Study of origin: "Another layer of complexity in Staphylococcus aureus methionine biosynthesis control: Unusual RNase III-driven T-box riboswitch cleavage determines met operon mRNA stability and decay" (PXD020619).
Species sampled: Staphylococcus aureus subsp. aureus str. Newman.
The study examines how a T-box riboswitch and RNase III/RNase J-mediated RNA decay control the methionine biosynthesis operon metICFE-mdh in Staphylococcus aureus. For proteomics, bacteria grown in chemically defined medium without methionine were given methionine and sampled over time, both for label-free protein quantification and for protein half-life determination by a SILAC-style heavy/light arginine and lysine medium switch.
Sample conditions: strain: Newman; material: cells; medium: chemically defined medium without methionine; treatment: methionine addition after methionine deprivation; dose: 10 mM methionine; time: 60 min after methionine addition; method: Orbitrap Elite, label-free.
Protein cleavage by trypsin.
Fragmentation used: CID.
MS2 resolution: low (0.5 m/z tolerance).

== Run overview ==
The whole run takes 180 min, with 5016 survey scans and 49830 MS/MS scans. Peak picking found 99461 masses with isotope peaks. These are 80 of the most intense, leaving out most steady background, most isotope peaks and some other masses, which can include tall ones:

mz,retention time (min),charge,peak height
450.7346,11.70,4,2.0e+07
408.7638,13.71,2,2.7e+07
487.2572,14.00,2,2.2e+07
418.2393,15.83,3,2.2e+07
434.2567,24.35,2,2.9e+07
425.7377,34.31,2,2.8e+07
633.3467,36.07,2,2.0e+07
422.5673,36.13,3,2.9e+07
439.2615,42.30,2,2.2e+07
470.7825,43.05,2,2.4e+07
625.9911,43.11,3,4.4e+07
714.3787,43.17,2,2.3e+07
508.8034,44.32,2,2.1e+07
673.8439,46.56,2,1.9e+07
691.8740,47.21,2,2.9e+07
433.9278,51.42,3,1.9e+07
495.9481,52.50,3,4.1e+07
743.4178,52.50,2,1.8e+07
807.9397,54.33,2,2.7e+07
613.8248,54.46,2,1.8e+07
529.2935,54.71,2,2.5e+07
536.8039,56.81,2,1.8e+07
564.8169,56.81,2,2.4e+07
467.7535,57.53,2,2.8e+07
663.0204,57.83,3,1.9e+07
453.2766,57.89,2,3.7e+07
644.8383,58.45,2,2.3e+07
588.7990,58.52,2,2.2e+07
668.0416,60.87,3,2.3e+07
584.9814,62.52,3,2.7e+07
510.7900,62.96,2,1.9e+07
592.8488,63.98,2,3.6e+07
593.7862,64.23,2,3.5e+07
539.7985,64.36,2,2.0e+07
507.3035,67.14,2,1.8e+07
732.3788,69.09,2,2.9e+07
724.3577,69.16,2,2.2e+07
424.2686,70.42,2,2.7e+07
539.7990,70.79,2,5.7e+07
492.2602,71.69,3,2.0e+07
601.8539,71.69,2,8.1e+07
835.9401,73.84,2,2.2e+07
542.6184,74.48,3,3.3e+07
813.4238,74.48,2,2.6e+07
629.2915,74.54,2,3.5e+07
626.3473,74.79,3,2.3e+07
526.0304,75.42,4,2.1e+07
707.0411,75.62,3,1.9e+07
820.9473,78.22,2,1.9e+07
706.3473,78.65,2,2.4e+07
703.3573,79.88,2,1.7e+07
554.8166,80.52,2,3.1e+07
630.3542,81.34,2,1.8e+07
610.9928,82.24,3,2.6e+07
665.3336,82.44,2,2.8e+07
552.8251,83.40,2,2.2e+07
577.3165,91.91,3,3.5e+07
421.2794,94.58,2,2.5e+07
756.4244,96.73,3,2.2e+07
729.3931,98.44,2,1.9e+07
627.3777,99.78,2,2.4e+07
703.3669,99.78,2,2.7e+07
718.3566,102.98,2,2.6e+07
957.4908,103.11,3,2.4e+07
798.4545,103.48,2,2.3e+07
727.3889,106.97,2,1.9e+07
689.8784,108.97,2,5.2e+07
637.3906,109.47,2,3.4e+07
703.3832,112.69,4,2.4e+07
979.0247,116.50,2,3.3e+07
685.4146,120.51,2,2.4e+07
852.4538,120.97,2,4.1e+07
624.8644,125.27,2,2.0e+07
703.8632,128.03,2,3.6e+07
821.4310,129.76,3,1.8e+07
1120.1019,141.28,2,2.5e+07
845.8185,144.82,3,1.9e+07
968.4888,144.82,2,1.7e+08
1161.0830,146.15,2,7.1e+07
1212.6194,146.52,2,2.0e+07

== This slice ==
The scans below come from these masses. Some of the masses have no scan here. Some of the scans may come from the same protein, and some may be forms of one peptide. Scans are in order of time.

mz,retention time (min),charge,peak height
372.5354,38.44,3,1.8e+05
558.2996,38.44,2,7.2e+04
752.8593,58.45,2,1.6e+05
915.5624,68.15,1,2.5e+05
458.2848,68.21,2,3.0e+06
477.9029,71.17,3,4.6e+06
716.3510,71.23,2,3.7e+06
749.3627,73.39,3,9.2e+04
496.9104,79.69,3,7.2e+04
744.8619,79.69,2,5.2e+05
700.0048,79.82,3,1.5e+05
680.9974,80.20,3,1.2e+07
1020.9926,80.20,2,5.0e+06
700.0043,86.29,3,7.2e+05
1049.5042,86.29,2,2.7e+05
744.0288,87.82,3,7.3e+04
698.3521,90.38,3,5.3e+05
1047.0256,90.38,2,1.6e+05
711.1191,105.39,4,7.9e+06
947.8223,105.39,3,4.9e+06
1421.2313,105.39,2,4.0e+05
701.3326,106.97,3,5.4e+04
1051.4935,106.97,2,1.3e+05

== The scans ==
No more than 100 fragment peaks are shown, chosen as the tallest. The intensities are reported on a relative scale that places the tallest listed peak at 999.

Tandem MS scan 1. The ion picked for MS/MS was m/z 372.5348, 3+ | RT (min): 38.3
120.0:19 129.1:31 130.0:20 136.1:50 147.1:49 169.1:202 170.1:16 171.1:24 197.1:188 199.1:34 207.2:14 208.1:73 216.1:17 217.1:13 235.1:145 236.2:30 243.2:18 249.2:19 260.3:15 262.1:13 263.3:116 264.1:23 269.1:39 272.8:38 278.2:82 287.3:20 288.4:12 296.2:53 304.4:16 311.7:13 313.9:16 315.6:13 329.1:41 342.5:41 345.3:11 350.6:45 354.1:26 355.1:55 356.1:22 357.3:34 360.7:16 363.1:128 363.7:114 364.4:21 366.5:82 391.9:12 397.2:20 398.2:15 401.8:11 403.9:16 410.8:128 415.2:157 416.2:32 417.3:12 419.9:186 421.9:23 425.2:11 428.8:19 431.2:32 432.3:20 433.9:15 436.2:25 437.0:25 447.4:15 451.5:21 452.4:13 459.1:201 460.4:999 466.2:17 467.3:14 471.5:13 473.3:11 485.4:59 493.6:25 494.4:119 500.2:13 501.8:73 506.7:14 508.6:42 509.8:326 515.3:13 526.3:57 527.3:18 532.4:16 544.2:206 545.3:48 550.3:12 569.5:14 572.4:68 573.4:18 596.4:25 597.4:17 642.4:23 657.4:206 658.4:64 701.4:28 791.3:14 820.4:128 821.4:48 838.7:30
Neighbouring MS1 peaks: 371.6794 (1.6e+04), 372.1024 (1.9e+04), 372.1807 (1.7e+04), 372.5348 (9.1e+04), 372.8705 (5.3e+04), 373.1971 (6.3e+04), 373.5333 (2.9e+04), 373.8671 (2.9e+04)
Peptide: PVVYLEHMK
Certainty: near certain
Peak labels: y1 = 147.1 | y2 = 278.2 | y3 = 415.2 | y3^2 = 208.1 | y4 = 544.2 | y4^2 = 272.8 | y5 = 657.4 | y5^2 = 329.1 | y6 = 820.4 | y7^2 = 460.4 | y8^2 = 509.8 | b2 = 197.1 | b3 = 296.2 | b4 = 459.1 | b5 = 572.4 | b6 = 701.4 | b7^2 = 419.9 | b8^2 = 485.4 | y1-H2O = 129.1 | y3-H2O = 397.2 | a2 = 169.1 | y6^2 or b7-H2O^2 = 410.8 | p-H2O^3 = 366.5 | immonium Y = 136.1 | y3 13C = 416.2 | y4 13C = 545.3 | b5 13C = 573.4 | y5 13C = 658.4 | y6 13C = 821.4

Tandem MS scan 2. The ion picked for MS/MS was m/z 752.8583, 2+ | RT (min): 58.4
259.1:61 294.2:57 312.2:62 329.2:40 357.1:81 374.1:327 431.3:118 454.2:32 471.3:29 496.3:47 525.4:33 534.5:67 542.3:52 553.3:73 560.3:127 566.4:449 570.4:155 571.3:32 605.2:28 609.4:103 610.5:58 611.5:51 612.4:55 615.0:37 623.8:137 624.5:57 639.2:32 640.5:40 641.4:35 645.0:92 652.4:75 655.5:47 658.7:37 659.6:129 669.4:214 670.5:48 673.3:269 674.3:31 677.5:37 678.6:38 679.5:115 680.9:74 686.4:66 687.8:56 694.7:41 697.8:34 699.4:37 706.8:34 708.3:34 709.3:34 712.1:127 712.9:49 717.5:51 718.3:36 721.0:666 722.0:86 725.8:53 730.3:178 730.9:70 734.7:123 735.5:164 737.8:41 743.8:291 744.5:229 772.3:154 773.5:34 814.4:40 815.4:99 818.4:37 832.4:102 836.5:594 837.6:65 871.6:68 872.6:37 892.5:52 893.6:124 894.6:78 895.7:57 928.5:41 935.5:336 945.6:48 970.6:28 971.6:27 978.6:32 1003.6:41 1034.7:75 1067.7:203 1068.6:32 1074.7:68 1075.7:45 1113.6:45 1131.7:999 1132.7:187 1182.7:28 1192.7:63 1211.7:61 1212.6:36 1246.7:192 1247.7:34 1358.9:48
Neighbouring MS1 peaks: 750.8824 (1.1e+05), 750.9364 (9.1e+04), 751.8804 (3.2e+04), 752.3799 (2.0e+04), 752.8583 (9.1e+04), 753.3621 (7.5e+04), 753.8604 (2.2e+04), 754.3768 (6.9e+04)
Peptide: (+57.02)-SNDPVVYLEHM(+15.99)K
Certainty: likely
Peak labels: y2 = 294.2 | y3 = 431.3 | y4 = 560.3 | y5 = 673.3 | y6 = 836.5 | y7 = 935.5 | y8 = 1034.7 | y9 = 1131.7 | y9^2 = 566.4 | y10 = 1246.7 | y10^2 = 623.8 | y11^2 = 680.9 | b2 = 259.1 | b3 = 374.1 | b4 = 471.3 | b5 = 570.4 | b6 = 669.4 | b7 = 832.4 | b8 = 945.6 | b9 = 1074.7 | b10 = 1211.7 | y5-H2O = 655.5 | y6-H2O = 818.4 | y9-H2O = 1113.6 | b3-NH3 = 357.1 | b4-NH3 = 454.2 | b5-NH3 = 553.3 | b6-NH3 = 652.4 | b7-H2O = 814.4 | b7-NH3 = 815.4 | b8-NH3 = 928.5 | p-H2O^2 = 743.8 | b5 13C = 571.3 | b6 13C = 670.5 | y5 13C = 674.3 | y6 13C = 837.6 | b9 13C = 1075.7 | y9 13C = 1132.7 | b10 13C = 1212.6 | y10 13C = 1247.7

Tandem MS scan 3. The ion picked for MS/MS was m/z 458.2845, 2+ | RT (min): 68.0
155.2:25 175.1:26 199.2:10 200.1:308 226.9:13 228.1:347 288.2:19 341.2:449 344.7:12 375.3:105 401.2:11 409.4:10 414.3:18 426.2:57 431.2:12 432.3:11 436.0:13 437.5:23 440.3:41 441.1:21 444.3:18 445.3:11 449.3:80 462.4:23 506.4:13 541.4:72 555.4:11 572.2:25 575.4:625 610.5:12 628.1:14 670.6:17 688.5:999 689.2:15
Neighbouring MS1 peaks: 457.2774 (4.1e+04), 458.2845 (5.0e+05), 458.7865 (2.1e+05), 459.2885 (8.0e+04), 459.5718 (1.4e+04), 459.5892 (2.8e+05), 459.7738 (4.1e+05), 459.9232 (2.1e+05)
Peptide: (+57.02)-GLLISSIR
Certainty: very likely
Peak labels: y1 = 175.1 | y3 = 375.3 | y4 = 462.4 | y5 = 575.4 | y6 = 688.5 | b2 = 228.1 | b3 = 341.2 | b5 = 541.4 | a2 = 200.1 | a4 = 426.2 | p-H2O^2 = 449.3

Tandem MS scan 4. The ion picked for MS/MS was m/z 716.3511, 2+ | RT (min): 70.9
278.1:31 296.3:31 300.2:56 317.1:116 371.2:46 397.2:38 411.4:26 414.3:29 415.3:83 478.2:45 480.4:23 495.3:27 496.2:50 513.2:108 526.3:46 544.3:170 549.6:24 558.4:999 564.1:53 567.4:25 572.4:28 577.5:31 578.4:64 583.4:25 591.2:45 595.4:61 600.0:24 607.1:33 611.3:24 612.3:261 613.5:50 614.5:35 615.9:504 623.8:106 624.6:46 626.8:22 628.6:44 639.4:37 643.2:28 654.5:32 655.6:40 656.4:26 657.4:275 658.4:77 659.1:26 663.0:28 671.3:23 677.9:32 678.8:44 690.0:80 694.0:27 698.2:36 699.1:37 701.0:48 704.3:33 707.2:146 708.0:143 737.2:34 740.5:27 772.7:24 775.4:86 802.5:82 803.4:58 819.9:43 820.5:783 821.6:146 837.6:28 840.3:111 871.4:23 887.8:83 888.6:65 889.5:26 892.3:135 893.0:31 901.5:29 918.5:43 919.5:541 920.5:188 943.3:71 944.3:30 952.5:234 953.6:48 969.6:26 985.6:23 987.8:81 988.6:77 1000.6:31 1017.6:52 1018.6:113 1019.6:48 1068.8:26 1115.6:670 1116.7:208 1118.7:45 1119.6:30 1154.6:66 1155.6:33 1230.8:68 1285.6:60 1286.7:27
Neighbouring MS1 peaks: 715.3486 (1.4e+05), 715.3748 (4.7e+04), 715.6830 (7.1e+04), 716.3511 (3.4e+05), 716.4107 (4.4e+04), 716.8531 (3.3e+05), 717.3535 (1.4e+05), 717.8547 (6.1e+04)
Relative to scan 1, this peptide measures about 316.11 Da heavier. Shared peaks include that scan's y2, y3, y4, y5 and y6. Shifted by that mass: scan 1's b2 to 513.2 (b5 here), b3 to 612.3 (b6 here), b4 to 775.4 (b7 here), b6 to 1017.6 (b9 here).
Peptide: SNDPVVYLEHMK
Certainty: near certain
Peak labels: y2 = 278.1 | y3 = 415.3 | y4 = 544.3 | y5 = 657.4 | y6 = 820.5 | y7 = 919.5 | y8 = 1018.6 | y9 = 1115.6 | y9^2 = 558.4 | y10^2 = 615.9 | b3 = 317.1 | b4 = 414.3 | b5 = 513.2 | b6 = 612.3 | b7 = 775.4 | b9 = 1017.6 | b10 = 1154.6 | b11 = 1285.6 | y4-H2O = 526.3 | y5-H2O = 639.4 | y6-H2O = 802.5 | y7-H2O = 901.5 | b3-NH3 = 300.2 | b4-NH3 = 397.2 | b5-H2O = 495.3 | b5-NH3 = 496.2 | b6-NH3 = 595.4 | b8-NH3 = 871.4 | p-H2O^2 = 707.2 | b6 13C = 613.5 | y5 13C = 658.4 | y6 13C = 821.6 | y7 13C = 920.5 | y8 13C = 1019.6 | y9 13C = 1116.7 | b10 13C = 1155.6 | b11 13C = 1286.7

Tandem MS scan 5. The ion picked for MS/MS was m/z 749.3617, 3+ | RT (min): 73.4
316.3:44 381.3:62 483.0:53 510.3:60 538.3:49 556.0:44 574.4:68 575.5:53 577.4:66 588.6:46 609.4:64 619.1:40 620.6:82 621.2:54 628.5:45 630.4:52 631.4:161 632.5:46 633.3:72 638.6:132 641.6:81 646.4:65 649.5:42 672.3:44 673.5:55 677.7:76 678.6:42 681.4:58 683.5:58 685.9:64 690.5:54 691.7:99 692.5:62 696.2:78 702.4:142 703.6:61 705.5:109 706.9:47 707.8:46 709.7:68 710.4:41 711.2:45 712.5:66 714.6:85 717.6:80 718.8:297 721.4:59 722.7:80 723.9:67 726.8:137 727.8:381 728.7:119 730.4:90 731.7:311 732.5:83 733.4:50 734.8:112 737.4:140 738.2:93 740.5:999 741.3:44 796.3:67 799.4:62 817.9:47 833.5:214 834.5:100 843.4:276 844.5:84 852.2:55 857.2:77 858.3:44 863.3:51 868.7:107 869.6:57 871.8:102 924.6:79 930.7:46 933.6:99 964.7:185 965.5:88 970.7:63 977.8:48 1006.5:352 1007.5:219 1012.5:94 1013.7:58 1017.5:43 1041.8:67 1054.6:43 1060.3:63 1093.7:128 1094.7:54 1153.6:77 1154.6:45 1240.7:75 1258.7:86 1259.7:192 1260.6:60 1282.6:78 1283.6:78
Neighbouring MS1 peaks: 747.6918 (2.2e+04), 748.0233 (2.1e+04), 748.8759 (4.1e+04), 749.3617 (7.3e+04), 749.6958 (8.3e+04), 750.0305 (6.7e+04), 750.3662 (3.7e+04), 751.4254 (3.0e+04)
Peptide: KEGNDISIITYGAM(+15.99)VQESM(+15.99)K
Certainty: near certain
Peak labels: y3 = 381.3 | y4 = 510.3 | y6 = 737.4 | y9 = 1012.5 | b9 = 970.7 | b17^2 = 933.6 | y9 13C = 1013.7

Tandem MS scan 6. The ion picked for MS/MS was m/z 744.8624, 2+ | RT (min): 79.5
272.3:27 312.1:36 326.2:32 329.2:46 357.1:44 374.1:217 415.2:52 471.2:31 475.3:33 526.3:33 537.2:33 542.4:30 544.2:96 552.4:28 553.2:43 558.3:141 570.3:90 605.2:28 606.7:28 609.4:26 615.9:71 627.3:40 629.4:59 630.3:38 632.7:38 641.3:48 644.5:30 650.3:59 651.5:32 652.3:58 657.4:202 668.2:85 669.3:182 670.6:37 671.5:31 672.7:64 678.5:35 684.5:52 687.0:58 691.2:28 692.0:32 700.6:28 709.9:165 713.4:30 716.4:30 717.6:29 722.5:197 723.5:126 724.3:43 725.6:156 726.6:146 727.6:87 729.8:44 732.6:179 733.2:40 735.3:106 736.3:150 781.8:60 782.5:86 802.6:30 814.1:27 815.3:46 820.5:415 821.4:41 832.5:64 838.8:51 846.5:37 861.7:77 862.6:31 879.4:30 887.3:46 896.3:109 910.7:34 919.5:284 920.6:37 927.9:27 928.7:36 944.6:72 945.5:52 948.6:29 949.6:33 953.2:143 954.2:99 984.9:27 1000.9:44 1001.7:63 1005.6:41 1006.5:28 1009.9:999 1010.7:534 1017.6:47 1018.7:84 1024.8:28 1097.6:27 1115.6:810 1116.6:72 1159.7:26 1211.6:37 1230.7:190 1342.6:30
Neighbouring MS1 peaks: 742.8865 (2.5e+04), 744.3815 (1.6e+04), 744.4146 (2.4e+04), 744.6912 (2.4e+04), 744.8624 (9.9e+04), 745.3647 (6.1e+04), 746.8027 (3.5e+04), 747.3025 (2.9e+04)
Against scan 4, this peptide measures about 57.02 Da heavier. The peaks in common include that scan's y3, y4, y5, y6, y7, y8, y9 and y9^2. Moved by the same mass: scan 4's b3 to 374.1, b4 to 471.2, b5 to 570.3, b6 to 669.3, b7 to 832.5.
Peptide: (+57.02)-SNDPVVYLEHMK
Certainty: likely
Peak labels: y3 = 415.2 | y4 = 544.2 | y5 = 657.4 | y6 = 820.5 | y7 = 919.5 | y8 = 1018.7 | y9 = 1115.6 | y9^2 = 558.3 | y10 = 1230.7 | b3 = 374.1 | b4 = 471.2 | b5 = 570.3 | b6 = 669.3 | b7 = 832.5 | b10 = 1211.6 | b11 = 1342.6 | y4-H2O = 526.3 | y9-H2O = 1097.6 | b3-NH3 = 357.1 | b5-NH3 = 553.2 | b6-NH3 = 652.3 | b7-NH3 = 815.3 | a5 = 542.4 | a6 = 641.3 | y6 13C = 821.4 | y7 13C = 920.6 | y9 13C = 1116.6

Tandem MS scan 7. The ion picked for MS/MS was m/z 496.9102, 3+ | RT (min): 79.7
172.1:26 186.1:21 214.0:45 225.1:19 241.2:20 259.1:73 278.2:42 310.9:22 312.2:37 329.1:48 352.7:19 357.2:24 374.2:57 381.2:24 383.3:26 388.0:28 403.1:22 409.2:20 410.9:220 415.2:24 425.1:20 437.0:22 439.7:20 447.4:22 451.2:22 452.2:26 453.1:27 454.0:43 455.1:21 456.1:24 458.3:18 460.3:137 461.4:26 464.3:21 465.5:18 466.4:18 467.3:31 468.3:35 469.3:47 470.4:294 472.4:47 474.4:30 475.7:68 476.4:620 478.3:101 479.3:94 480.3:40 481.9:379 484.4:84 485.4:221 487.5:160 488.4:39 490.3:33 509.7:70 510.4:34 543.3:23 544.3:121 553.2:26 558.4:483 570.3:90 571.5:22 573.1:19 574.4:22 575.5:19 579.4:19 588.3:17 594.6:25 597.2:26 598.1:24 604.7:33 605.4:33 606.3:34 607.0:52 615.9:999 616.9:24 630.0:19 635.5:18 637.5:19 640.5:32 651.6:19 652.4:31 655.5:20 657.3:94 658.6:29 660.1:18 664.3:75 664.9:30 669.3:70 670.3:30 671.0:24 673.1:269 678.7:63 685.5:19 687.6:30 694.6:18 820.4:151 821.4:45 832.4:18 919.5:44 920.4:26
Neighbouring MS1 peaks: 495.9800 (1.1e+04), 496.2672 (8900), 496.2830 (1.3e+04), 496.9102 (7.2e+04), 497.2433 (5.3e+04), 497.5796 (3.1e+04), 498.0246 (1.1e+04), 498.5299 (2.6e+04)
Relative to scan 4, the neutral mass is about 57.02 Da heavier. Recurring here: scan 4's y2, y3, y4, y5, y6, y7, y9^2 and y10^2. Shifted by that mass: that scan's b3 to 374.2, b5 to 570.3, b6 to 669.3, b7 to 832.4.
Peptide: (+57.02)-SNDPVVYLEHMK
Certainty: likely
Peak labels: y2 = 278.2 | y3 = 415.2 | y4 = 544.3 | y5 = 657.3 | y6 = 820.4 | y6^2 = 410.9 | y7 = 919.5 | y7^2 = 460.3 | y9^2 = 558.4 | y10^2 = 615.9 | y11^2 = 673.1 | b2 = 259.1 | b3 = 374.2 | b5 = 570.3 | b6 = 669.3 | b7 = 832.4 | b3-NH3 = 357.2 | b5-NH3 = 553.2 | b6 13C = 670.3 | y6 13C = 821.4 | y7 13C = 920.4

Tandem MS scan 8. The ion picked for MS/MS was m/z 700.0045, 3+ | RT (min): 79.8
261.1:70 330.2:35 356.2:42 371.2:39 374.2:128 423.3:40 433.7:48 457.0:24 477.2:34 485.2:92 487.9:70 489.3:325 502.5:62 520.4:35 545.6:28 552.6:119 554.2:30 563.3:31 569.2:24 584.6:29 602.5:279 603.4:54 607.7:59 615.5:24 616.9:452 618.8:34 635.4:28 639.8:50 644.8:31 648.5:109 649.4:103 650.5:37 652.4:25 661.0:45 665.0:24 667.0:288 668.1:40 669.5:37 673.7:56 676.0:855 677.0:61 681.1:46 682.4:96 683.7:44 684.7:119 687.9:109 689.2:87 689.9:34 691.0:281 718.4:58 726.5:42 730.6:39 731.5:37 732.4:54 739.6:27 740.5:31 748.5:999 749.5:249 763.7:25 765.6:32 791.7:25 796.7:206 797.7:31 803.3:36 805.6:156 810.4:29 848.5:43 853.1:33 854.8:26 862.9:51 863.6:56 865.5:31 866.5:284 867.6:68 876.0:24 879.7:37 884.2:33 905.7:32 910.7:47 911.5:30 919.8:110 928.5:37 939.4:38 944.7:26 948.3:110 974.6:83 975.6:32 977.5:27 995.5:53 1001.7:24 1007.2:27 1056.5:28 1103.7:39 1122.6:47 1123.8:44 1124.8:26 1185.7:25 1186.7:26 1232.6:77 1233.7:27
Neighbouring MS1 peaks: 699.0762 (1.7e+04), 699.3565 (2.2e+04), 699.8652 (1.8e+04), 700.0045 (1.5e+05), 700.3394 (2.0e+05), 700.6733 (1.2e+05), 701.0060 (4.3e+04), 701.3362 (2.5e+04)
Peptide: unknown

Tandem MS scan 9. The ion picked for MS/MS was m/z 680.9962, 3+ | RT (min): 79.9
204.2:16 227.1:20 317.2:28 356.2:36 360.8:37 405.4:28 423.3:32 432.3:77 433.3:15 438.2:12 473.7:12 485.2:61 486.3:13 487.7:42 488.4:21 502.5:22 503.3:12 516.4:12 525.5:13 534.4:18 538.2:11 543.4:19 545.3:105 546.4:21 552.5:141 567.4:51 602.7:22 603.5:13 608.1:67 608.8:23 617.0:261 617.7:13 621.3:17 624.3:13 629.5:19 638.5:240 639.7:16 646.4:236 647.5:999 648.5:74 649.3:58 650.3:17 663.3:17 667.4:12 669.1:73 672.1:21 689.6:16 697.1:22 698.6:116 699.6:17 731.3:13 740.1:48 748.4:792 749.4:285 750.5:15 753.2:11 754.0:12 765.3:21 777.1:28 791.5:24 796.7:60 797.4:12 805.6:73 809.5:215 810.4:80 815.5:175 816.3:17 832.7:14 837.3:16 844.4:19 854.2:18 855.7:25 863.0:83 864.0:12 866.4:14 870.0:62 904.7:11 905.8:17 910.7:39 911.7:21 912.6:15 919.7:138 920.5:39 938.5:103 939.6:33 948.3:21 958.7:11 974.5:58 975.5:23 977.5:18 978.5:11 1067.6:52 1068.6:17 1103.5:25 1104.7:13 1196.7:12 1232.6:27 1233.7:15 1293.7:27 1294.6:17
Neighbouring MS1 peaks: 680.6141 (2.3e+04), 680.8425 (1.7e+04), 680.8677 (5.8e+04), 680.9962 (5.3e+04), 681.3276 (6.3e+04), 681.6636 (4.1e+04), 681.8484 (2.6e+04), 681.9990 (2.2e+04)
Peptide: SFREEVPEEEYTIDIGK
Certainty: near certain
Peak labels: y3 = 317.2 | y4 = 432.3 | y5 = 545.3 | y6 = 646.4 | y7 = 809.5 | y7^2 = 405.4 | y8 = 938.5 | y9 = 1067.6 | y11 = 1293.7 | y11^2 = 647.5 | y12^2 = 697.1 | b5 = 649.3 | b6 = 748.4 | b7^2 = 423.3 | b8 = 974.5 | b9 = 1103.5 | b9^2 = 552.5 | b10 = 1232.6 | b10^2 = 617.0 | b11^2 = 698.6 | b13^2 = 805.6 | b14^2 = 863.0 | b15^2 = 919.7 | y7-H2O = 791.5 | y11-H2O^2 = 638.5 | y4 13C = 433.3 | y5 13C = 546.4 | b5 13C = 650.3 | b6 13C = 749.4 | y7 13C = 810.4 | y8 13C = 939.6 | b8 13C = 975.5 | y9 13C = 1068.6 | b9 13C = 1104.7 | b10 13C = 1233.7 | y11 13C = 1294.6

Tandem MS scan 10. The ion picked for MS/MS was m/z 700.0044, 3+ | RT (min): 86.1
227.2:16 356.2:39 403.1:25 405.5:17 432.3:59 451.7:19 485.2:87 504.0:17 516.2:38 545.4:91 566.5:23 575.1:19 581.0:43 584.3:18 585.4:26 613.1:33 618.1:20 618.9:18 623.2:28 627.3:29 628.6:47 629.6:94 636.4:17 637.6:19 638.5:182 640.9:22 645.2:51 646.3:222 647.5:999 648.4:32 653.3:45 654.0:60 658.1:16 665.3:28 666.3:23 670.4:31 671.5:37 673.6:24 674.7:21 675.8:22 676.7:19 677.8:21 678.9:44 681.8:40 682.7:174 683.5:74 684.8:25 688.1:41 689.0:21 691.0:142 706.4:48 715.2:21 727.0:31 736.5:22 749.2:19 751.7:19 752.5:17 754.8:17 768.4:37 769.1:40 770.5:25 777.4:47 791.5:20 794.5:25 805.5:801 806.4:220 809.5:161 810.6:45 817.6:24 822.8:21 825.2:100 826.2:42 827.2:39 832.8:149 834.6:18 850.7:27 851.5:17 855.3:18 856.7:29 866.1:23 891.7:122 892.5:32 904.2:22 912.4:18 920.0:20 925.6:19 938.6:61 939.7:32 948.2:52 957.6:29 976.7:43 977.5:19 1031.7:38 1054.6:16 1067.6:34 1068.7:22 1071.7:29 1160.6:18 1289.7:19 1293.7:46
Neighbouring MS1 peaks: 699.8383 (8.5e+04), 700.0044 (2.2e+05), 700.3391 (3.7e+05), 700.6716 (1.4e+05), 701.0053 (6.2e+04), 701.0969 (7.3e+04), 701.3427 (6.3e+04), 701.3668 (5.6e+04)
Against scan 9, the neutral mass is about 57.02 Da heavier. The peaks in common include that scan's y4, y5, y7, y8, y9, y11 and y11^2. Shifted by that mass, divided by the ion's charge: scan 9's b5 to 706.4, b6 to 805.5, b9 to 1160.6, b9^2 to 581.0, b11^2 to 727.0.
Peptide: (+57.02)-SFREEVPEEEYTIDIGK
Certainty: likely
Peak labels: y4 = 432.3 | y5 = 545.4 | y7 = 809.5 | y8 = 938.6 | y9 = 1067.6 | y11 = 1293.7 | y11^2 = 647.5 | y15^2 = 904.2 | b5 = 706.4 | b6 = 805.5 | b9 = 1160.6 | b9^2 = 581.0 | b11^2 = 727.0 | b14^2 = 891.7 | b15^2 = 948.2 | b16^2 = 976.7 | y7-H2O = 791.5 | y11-H2O^2 = 638.5 | y6 or y16-H2O^3 = 646.3 | b6 13C = 806.4 | y7 13C = 810.6 | y8 13C = 939.7 | y9 13C = 1068.7

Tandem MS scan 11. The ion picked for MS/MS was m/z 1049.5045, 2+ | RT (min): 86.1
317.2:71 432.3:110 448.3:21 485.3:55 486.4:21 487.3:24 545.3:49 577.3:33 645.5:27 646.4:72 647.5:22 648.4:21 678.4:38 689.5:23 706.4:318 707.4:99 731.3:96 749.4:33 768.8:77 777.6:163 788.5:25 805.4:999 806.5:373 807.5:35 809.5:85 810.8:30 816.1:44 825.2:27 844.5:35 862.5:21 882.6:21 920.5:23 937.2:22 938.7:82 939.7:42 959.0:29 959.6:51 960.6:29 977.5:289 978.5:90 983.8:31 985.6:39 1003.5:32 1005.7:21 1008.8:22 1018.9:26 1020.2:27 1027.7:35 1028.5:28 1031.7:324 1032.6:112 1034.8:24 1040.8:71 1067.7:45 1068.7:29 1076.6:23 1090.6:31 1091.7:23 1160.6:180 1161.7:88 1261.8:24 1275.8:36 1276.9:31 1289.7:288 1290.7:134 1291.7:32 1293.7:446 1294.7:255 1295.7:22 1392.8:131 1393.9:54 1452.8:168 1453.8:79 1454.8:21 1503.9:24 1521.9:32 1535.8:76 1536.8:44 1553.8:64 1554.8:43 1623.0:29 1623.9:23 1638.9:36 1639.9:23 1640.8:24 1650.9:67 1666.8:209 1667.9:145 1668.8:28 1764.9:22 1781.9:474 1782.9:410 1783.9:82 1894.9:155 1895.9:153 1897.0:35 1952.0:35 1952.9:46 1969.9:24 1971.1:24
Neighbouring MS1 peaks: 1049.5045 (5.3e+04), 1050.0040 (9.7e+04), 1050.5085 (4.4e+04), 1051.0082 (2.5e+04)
Relative to scan 9, the neutral mass is about 57.03 Da heavier. The peaks in common include scan 9's y3, y4, y5, y6, y7, y8, y9 and y11. Shifted by that mass: that scan's b5 to 706.4, b6 to 805.4, b8 to 1031.7, b9 to 1160.6, b10 to 1289.7.
Peptide: (+57.02)-SFREEVPEEEYTIDIGK
Certainty: likely
Peak labels: y3 = 317.2 | y4 = 432.3 | y5 = 545.3 | y6 = 646.4 | y7 = 809.5 | y8 = 938.7 | y9 = 1067.7 | y11 = 1293.7 | y12 = 1392.8 | y13 = 1521.9 | y14 = 1650.9 | y16^2 = 977.5 | b3 = 448.3 | b4 = 577.3 | b5 = 706.4 | b6 = 805.4 | b8 = 1031.7 | b9 = 1160.6 | b10 = 1289.7 | b11 = 1452.8 | b12 = 1553.8 | b13 = 1666.8 | b14 = 1781.9 | b15 = 1894.9 | b16 = 1952.0 | y8-H2O = 920.5 | b6-NH3 = 788.5 | b12-H2O = 1535.8 | b14-NH3 = 1764.9 | a5 = 678.4 | a13 = 1638.9 | b12^2 or a6 = 777.6 | b5 13C = 707.4 | b6 13C = 806.5 | y8 13C = 939.7 | b8 13C = 1032.6 | y9 13C = 1068.7 | b9 13C = 1161.7 | b10 13C = 1290.7 | y11 13C = 1294.7 | y12 13C = 1393.9 | b11 13C = 1453.8 | b12 13C = 1554.8 | b13 13C = 1667.9 | b14 13C = 1782.9 | b15 13C = 1895.9 | b16 13C = 1952.9

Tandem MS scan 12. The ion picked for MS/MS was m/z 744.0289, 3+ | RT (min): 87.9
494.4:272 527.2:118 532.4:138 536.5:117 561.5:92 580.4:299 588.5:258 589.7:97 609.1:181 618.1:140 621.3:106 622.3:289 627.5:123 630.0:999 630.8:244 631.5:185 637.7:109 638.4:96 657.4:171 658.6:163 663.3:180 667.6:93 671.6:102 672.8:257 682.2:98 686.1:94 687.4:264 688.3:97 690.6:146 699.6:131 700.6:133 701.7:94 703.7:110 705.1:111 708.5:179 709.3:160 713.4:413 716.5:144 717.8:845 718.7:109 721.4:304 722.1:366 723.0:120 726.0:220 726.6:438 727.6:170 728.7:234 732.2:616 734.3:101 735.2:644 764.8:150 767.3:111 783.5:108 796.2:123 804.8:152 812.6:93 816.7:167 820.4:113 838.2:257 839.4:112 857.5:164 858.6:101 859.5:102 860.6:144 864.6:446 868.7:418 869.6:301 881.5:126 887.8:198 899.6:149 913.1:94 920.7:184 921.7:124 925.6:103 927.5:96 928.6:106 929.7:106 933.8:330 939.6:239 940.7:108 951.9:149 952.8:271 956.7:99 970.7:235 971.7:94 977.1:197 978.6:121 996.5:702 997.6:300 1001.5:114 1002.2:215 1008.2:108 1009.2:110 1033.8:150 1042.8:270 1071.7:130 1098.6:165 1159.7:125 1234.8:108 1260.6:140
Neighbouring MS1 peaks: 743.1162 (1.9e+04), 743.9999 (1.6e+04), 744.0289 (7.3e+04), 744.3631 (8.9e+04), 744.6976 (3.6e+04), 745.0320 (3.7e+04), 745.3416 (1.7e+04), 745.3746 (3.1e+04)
Against scan 5, the neutral mass is about 16.00 Da lighter. Recurring here: that scan's b9 and b17^2. Moved by the same mass: that scan's y4 to 494.4, y6 to 721.4, y9 to 996.5.
Peptide: KEGNDISIITYGAM(+15.99)VQESMK
Certainty: near certain
Peak labels: y4 = 494.4 | y5 = 622.3 | y6 = 721.4 | y8 = 939.6 | y9 = 996.5 | y10 = 1159.7 | y10^2 = 580.4 | y11 = 1260.6 | y12^2 = 687.4 | b6 = 657.4 | b8 = 857.5 | b9 = 970.7 | b10 = 1071.7 | b10^2 = 536.5 | b11 = 1234.8 | b11^2 = 618.1 | b13^2 = 682.2 | b17^2 = 933.8 | b18^2 = 977.1 | b19^2 or y19-H2O^2 = 1042.8 | b8 13C = 858.6 | y8 13C = 940.7 | b9 13C = 971.7 | y9 13C = 997.6

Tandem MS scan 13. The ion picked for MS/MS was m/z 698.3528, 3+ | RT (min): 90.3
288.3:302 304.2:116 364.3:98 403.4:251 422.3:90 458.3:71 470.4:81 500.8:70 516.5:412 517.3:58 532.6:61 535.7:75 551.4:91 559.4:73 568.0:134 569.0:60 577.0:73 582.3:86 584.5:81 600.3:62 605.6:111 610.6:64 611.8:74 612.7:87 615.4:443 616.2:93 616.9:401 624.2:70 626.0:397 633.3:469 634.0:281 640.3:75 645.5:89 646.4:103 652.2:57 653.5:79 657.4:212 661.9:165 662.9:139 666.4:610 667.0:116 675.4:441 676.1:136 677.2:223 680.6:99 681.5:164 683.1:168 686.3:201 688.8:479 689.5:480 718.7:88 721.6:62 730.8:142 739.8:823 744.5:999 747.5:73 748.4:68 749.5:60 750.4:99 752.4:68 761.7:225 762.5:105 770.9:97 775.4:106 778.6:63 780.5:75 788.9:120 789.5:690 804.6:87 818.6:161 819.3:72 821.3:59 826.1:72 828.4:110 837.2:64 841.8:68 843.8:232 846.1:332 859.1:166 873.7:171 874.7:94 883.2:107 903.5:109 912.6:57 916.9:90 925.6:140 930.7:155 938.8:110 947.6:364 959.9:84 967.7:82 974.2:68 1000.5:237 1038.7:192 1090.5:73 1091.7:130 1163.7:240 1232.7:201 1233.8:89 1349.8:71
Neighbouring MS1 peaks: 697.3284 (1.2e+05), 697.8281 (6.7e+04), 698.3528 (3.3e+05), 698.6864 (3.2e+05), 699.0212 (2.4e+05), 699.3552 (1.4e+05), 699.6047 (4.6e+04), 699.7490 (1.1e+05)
Peptide: (+57.02)-AAEELEKDGYSVEVIDLR
Certainty: long shot
Runners-up: AAE(+57.02)ELEKDGYSVEVIDLR - long shot
Same sequence; the site is what is uncertain.
Peak labels, taking the likeliest candidate: y2 = 288.3 | y3 = 403.4 | y4 = 516.5 | y5 = 615.4 | y6 = 744.5 | y7 = 843.8 | y7^2 = 422.3 | y8 = 930.7 | y11^2 = 633.3 | y14^2 = 818.6 | y15^2 = 883.2 | y16^2 = 947.6 | b4 = 458.3 | b7 = 828.4 | b9 = 1000.5 | b9^2 = 500.8 | b10 = 1163.7 | b10^2 = 582.3 | b11^2 = 626.0 | b12 = 1349.8 | b12^2 = 675.4 | b13^2 = 739.8 | b14^2 = 789.5 | b15^2 = 846.1 | b16^2 = 903.5 | b17^2 = 959.9 | y8-H2O = 912.6 | y17-H2O^2 = 974.2 | b8-H2O = 925.6 | b11-H2O = 1232.7 | b11-H2O^2 = 616.9 | b12-H2O^2 = 666.4 | b14-H2O^2 = 780.5 | y4 13C = 517.3 | y5 13C = 616.2 | b11-H2O 13C = 1233.8

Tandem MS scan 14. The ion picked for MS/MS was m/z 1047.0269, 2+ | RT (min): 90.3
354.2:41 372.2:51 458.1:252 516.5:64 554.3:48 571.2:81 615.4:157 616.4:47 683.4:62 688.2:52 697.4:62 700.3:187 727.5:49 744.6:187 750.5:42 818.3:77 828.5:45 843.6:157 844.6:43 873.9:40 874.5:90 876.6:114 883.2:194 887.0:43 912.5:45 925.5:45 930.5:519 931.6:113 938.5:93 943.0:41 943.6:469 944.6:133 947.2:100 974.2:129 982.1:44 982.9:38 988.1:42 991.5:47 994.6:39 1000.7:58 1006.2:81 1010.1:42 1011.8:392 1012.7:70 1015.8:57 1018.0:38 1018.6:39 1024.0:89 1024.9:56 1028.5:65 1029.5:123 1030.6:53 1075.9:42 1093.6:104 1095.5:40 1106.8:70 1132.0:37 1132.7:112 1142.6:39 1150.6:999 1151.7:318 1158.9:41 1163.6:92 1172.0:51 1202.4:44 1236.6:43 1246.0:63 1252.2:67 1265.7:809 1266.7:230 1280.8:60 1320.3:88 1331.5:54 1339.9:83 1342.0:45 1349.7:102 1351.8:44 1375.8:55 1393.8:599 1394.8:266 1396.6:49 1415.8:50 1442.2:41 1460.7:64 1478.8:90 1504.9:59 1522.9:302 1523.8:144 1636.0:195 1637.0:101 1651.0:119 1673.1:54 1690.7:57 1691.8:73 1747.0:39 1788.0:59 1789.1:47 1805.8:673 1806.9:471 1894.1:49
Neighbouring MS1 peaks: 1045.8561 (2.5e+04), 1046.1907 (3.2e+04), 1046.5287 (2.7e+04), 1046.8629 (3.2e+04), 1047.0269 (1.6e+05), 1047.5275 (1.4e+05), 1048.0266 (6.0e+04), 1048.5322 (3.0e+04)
Peptide: (+57.02)-AAEELEKDGYSVEVIDLR
Certainty: toss-up
Peak labels: y4 = 516.5 | y5 = 615.4 | y6 = 744.6 | y7 = 843.6 | y8 = 930.5 | y9 = 1093.6 | y10 = 1150.6 | y11 = 1265.7 | y12 = 1393.8 | y12^2 = 697.4 | y13 = 1522.9 | y14 = 1636.0 | y15^2 = 883.2 | y16 = 1894.1 | b4 = 458.1 | b5 = 571.2 | b6 = 700.3 | b7 = 828.5 | b8 = 943.6 | b10 = 1163.6 | b12 = 1349.7 | b13 = 1478.8 | b15 = 1690.7 | b16 = 1805.8 | y6-NH3 = 727.5 | y8-H2O = 912.5 | y10-H2O = 1132.7 | y12-H2O = 1375.8 | y13-H2O = 1504.9 | y15-H2O = 1747.0 | y16-H2O^2 = 938.5 | y17-H2O^2 = 974.2 | b8-H2O = 925.5 | b12-H2O = 1331.5 | b13-H2O = 1460.7 | y5 13C = 616.4 | y7 13C = 844.6 | y8 13C = 931.6 | b8 13C = 944.6 | y10 13C = 1151.7 | y11 13C = 1266.7 | y12 13C = 1394.8 | y13 13C = 1523.8 | y14 13C = 1637.0 | b15 13C = 1691.8 | b16 13C = 1806.9

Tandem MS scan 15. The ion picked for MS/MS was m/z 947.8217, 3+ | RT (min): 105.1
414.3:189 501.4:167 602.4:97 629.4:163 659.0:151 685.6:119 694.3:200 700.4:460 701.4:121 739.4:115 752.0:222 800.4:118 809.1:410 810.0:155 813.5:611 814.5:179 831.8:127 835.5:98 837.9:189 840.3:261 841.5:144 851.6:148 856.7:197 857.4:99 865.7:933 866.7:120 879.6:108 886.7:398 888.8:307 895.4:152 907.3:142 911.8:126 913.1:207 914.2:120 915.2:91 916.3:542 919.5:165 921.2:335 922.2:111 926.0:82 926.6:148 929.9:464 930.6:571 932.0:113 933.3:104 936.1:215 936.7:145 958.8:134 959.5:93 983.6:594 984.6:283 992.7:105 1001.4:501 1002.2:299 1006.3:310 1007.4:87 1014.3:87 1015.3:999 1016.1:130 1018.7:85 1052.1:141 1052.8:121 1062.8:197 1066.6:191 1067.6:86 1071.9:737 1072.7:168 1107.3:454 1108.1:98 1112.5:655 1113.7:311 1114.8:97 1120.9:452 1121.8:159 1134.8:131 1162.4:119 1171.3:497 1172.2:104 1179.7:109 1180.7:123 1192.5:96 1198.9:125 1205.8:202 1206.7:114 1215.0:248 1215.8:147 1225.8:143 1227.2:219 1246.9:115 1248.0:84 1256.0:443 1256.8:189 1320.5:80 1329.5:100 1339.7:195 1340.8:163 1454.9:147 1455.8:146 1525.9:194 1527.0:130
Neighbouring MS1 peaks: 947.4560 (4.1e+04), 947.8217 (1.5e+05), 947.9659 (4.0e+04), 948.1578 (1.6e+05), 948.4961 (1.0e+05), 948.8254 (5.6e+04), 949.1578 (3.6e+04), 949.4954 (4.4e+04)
Peptide: SPFGGGVHTPELHADNLEGILAQSPGLK
Certainty: near certain
Peak labels: y4 = 414.3 | y5 = 501.4 | y6 = 629.4 | y7 = 700.4 | y8 = 813.5 | y9 = 926.6 | y10 = 983.6 | y11 = 1112.5 | y12 = 1225.8 | y13 = 1339.7 | y14 = 1454.9 | y15 = 1525.9 | y17^2 = 888.8 | y19^2 = 1001.4 | y20^2 = 1052.1 | y21^2 = 1120.9 | y23^2 = 1198.9 | y24^2 = 1227.2 | y25^2 = 1256.0 | y26^2 = 1329.5 | y26^3 = 886.7 | b7 = 602.4 | b8 = 739.4 | b9 = 840.3 | b11 = 1066.6 | b12 = 1179.7 | b13^2 = 659.0 | b14^2 = 694.3 | b15^2 = 752.0 | b16^2 = 809.1 | b17^2 = 865.7 | b18^2 = 929.9 | b19^2 = 958.8 | b20^2 = 1015.3 | b21^2 = 1071.9 | b22^2 = 1107.3 | b23^2 = 1171.3 | y7 13C = 701.4 | y8 13C = 814.5 | b9 13C = 841.5 | y10 13C = 984.6 | b11 13C = 1067.6 | y11 13C = 1113.7 | y13 13C = 1340.8 | y14 13C = 1455.8 | y15 13C = 1527.0

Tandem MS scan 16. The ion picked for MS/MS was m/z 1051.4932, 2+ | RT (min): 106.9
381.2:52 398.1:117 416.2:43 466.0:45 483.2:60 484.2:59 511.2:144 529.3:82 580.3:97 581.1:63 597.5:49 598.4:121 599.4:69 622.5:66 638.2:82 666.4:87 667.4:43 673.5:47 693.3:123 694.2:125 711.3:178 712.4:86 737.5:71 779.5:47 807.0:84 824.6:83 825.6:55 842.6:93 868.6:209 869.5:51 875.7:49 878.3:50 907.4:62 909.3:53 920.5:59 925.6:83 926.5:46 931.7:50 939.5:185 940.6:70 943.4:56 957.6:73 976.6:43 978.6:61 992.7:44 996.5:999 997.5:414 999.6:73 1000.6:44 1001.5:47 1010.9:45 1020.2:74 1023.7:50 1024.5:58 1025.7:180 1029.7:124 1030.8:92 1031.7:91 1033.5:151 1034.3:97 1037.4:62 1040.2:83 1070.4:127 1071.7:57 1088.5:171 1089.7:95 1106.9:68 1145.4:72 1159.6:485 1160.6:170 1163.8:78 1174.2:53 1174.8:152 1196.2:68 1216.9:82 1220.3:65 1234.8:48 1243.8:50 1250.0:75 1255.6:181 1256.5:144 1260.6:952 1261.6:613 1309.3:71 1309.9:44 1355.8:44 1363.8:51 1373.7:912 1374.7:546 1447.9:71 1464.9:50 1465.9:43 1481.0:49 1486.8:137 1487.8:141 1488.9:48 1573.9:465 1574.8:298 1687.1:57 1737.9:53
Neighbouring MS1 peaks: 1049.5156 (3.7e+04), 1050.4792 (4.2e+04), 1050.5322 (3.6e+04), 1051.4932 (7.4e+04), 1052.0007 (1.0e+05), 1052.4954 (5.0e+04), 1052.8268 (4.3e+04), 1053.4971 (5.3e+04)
Against scan 12, this peptide measures about 128.09 Da lighter. Shared peaks include scan 12's y8, y9, y10, y10^2 and y11. Moved by the same mass: scan 12's b6 to 529.3 (b5 here), b9 to 842.6 (b8 here), b10 to 943.4 (b9 here).
Peptide: EGNDISIITYGAMVQESM(+15.99)K
Certainty: very likely
Runners-up: EGNDISIITYGAM(+15.99)VQESMK - long shot
Same sequence; the site is what is uncertain.
Peak labels, taking the likeliest candidate: y3 = 381.2 | y5 = 638.2 | y6 = 737.5 | y7 = 868.6 | y8 = 939.5 | y9 = 996.5 | y10 = 1159.6 | y10^2 = 580.3 | y11 = 1260.6 | y12 = 1373.7 | y13 = 1486.8 | y14 = 1573.9 | b4 = 416.2 | b5 = 529.3 | b8 = 842.6 | b9 = 943.4 | b12 = 1234.8 | b14 = 1464.9 | b4-H2O = 398.1 | b5-H2O = 511.2 | b6-H2O = 598.4 | b7-H2O = 711.3 | b8-H2O = 824.6 | b9-H2O = 925.6 | b10-H2O = 1088.5 | y7 13C = 869.5 | y8 13C = 940.6 | y9 13C = 997.5 | b10-H2O 13C = 1089.7 | y10 13C = 1160.6 | y11 13C = 1261.6 | y12 13C = 1374.7 | b14 13C = 1465.9 | y13 13C = 1487.8

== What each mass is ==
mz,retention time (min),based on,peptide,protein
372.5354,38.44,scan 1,PVVYLEHMK,pdhB
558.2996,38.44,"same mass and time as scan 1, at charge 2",PVVYLEHMK,pdhB
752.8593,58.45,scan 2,(+57.02)-SNDPVVYLEHM(+15.99)K (uncertain),"pdhB, if the peptide is right"
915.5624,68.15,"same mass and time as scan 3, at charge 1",(+57.02)-GLLISSIR,pdhB
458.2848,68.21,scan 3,(+57.02)-GLLISSIR,pdhB
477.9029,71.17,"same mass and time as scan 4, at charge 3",SNDPVVYLEHMK,pdhB
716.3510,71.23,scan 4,SNDPVVYLEHMK,pdhB
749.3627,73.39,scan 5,KEGNDISIITYGAM(+15.99)VQESM(+15.99)K,pdhB
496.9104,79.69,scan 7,(+57.02)-SNDPVVYLEHMK (uncertain),"pdhB, if the peptide is right"
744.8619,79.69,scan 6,(+57.02)-SNDPVVYLEHMK (uncertain),"pdhB, if the peptide is right"
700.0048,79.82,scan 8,unknown,-
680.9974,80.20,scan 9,SFREEVPEEEYTIDIGK,pdhB
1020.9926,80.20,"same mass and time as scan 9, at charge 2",SFREEVPEEEYTIDIGK,pdhB
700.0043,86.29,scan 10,(+57.02)-SFREEVPEEEYTIDIGK (uncertain),"pdhB, if the peptide is right"
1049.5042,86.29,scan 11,(+57.02)-SFREEVPEEEYTIDIGK (uncertain),"pdhB, if the peptide is right"
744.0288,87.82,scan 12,KEGNDISIITYGAM(+15.99)VQESMK,pdhB
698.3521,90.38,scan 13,(+57.02)-AAEELEKDGYSVEVIDLR (only a guess),"pdhB, if the peptide is right"
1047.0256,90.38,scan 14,(+57.02)-AAEELEKDGYSVEVIDLR (uncertain),"pdhB, if the peptide is right"
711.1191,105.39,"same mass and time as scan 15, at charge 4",SPFGGGVHTPELHADNLEGILAQSPGLK,pdhB
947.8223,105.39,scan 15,SPFGGGVHTPELHADNLEGILAQSPGLK,pdhB
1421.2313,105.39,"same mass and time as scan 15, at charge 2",SPFGGGVHTPELHADNLEGILAQSPGLK,pdhB
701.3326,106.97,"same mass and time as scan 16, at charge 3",EGNDISIITYGAMVQESM(+15.99)K (site uncertain),pdhB
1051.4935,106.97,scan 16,EGNDISIITYGAMVQESM(+15.99)K (site uncertain),pdhB

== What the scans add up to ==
- Scans 1, 3, 4, 5, 9, 12, 15 and 16: 7 peptides of Pyruvate dehydrogenase E1 component subunit beta (pdhB, P0A0A3). These scans cover residues 117-144, 156-175, 179-195 and 200-219 of its 325 residues. Scans 2, 6, 7, 10, 11, 13 and 14 may belong here too.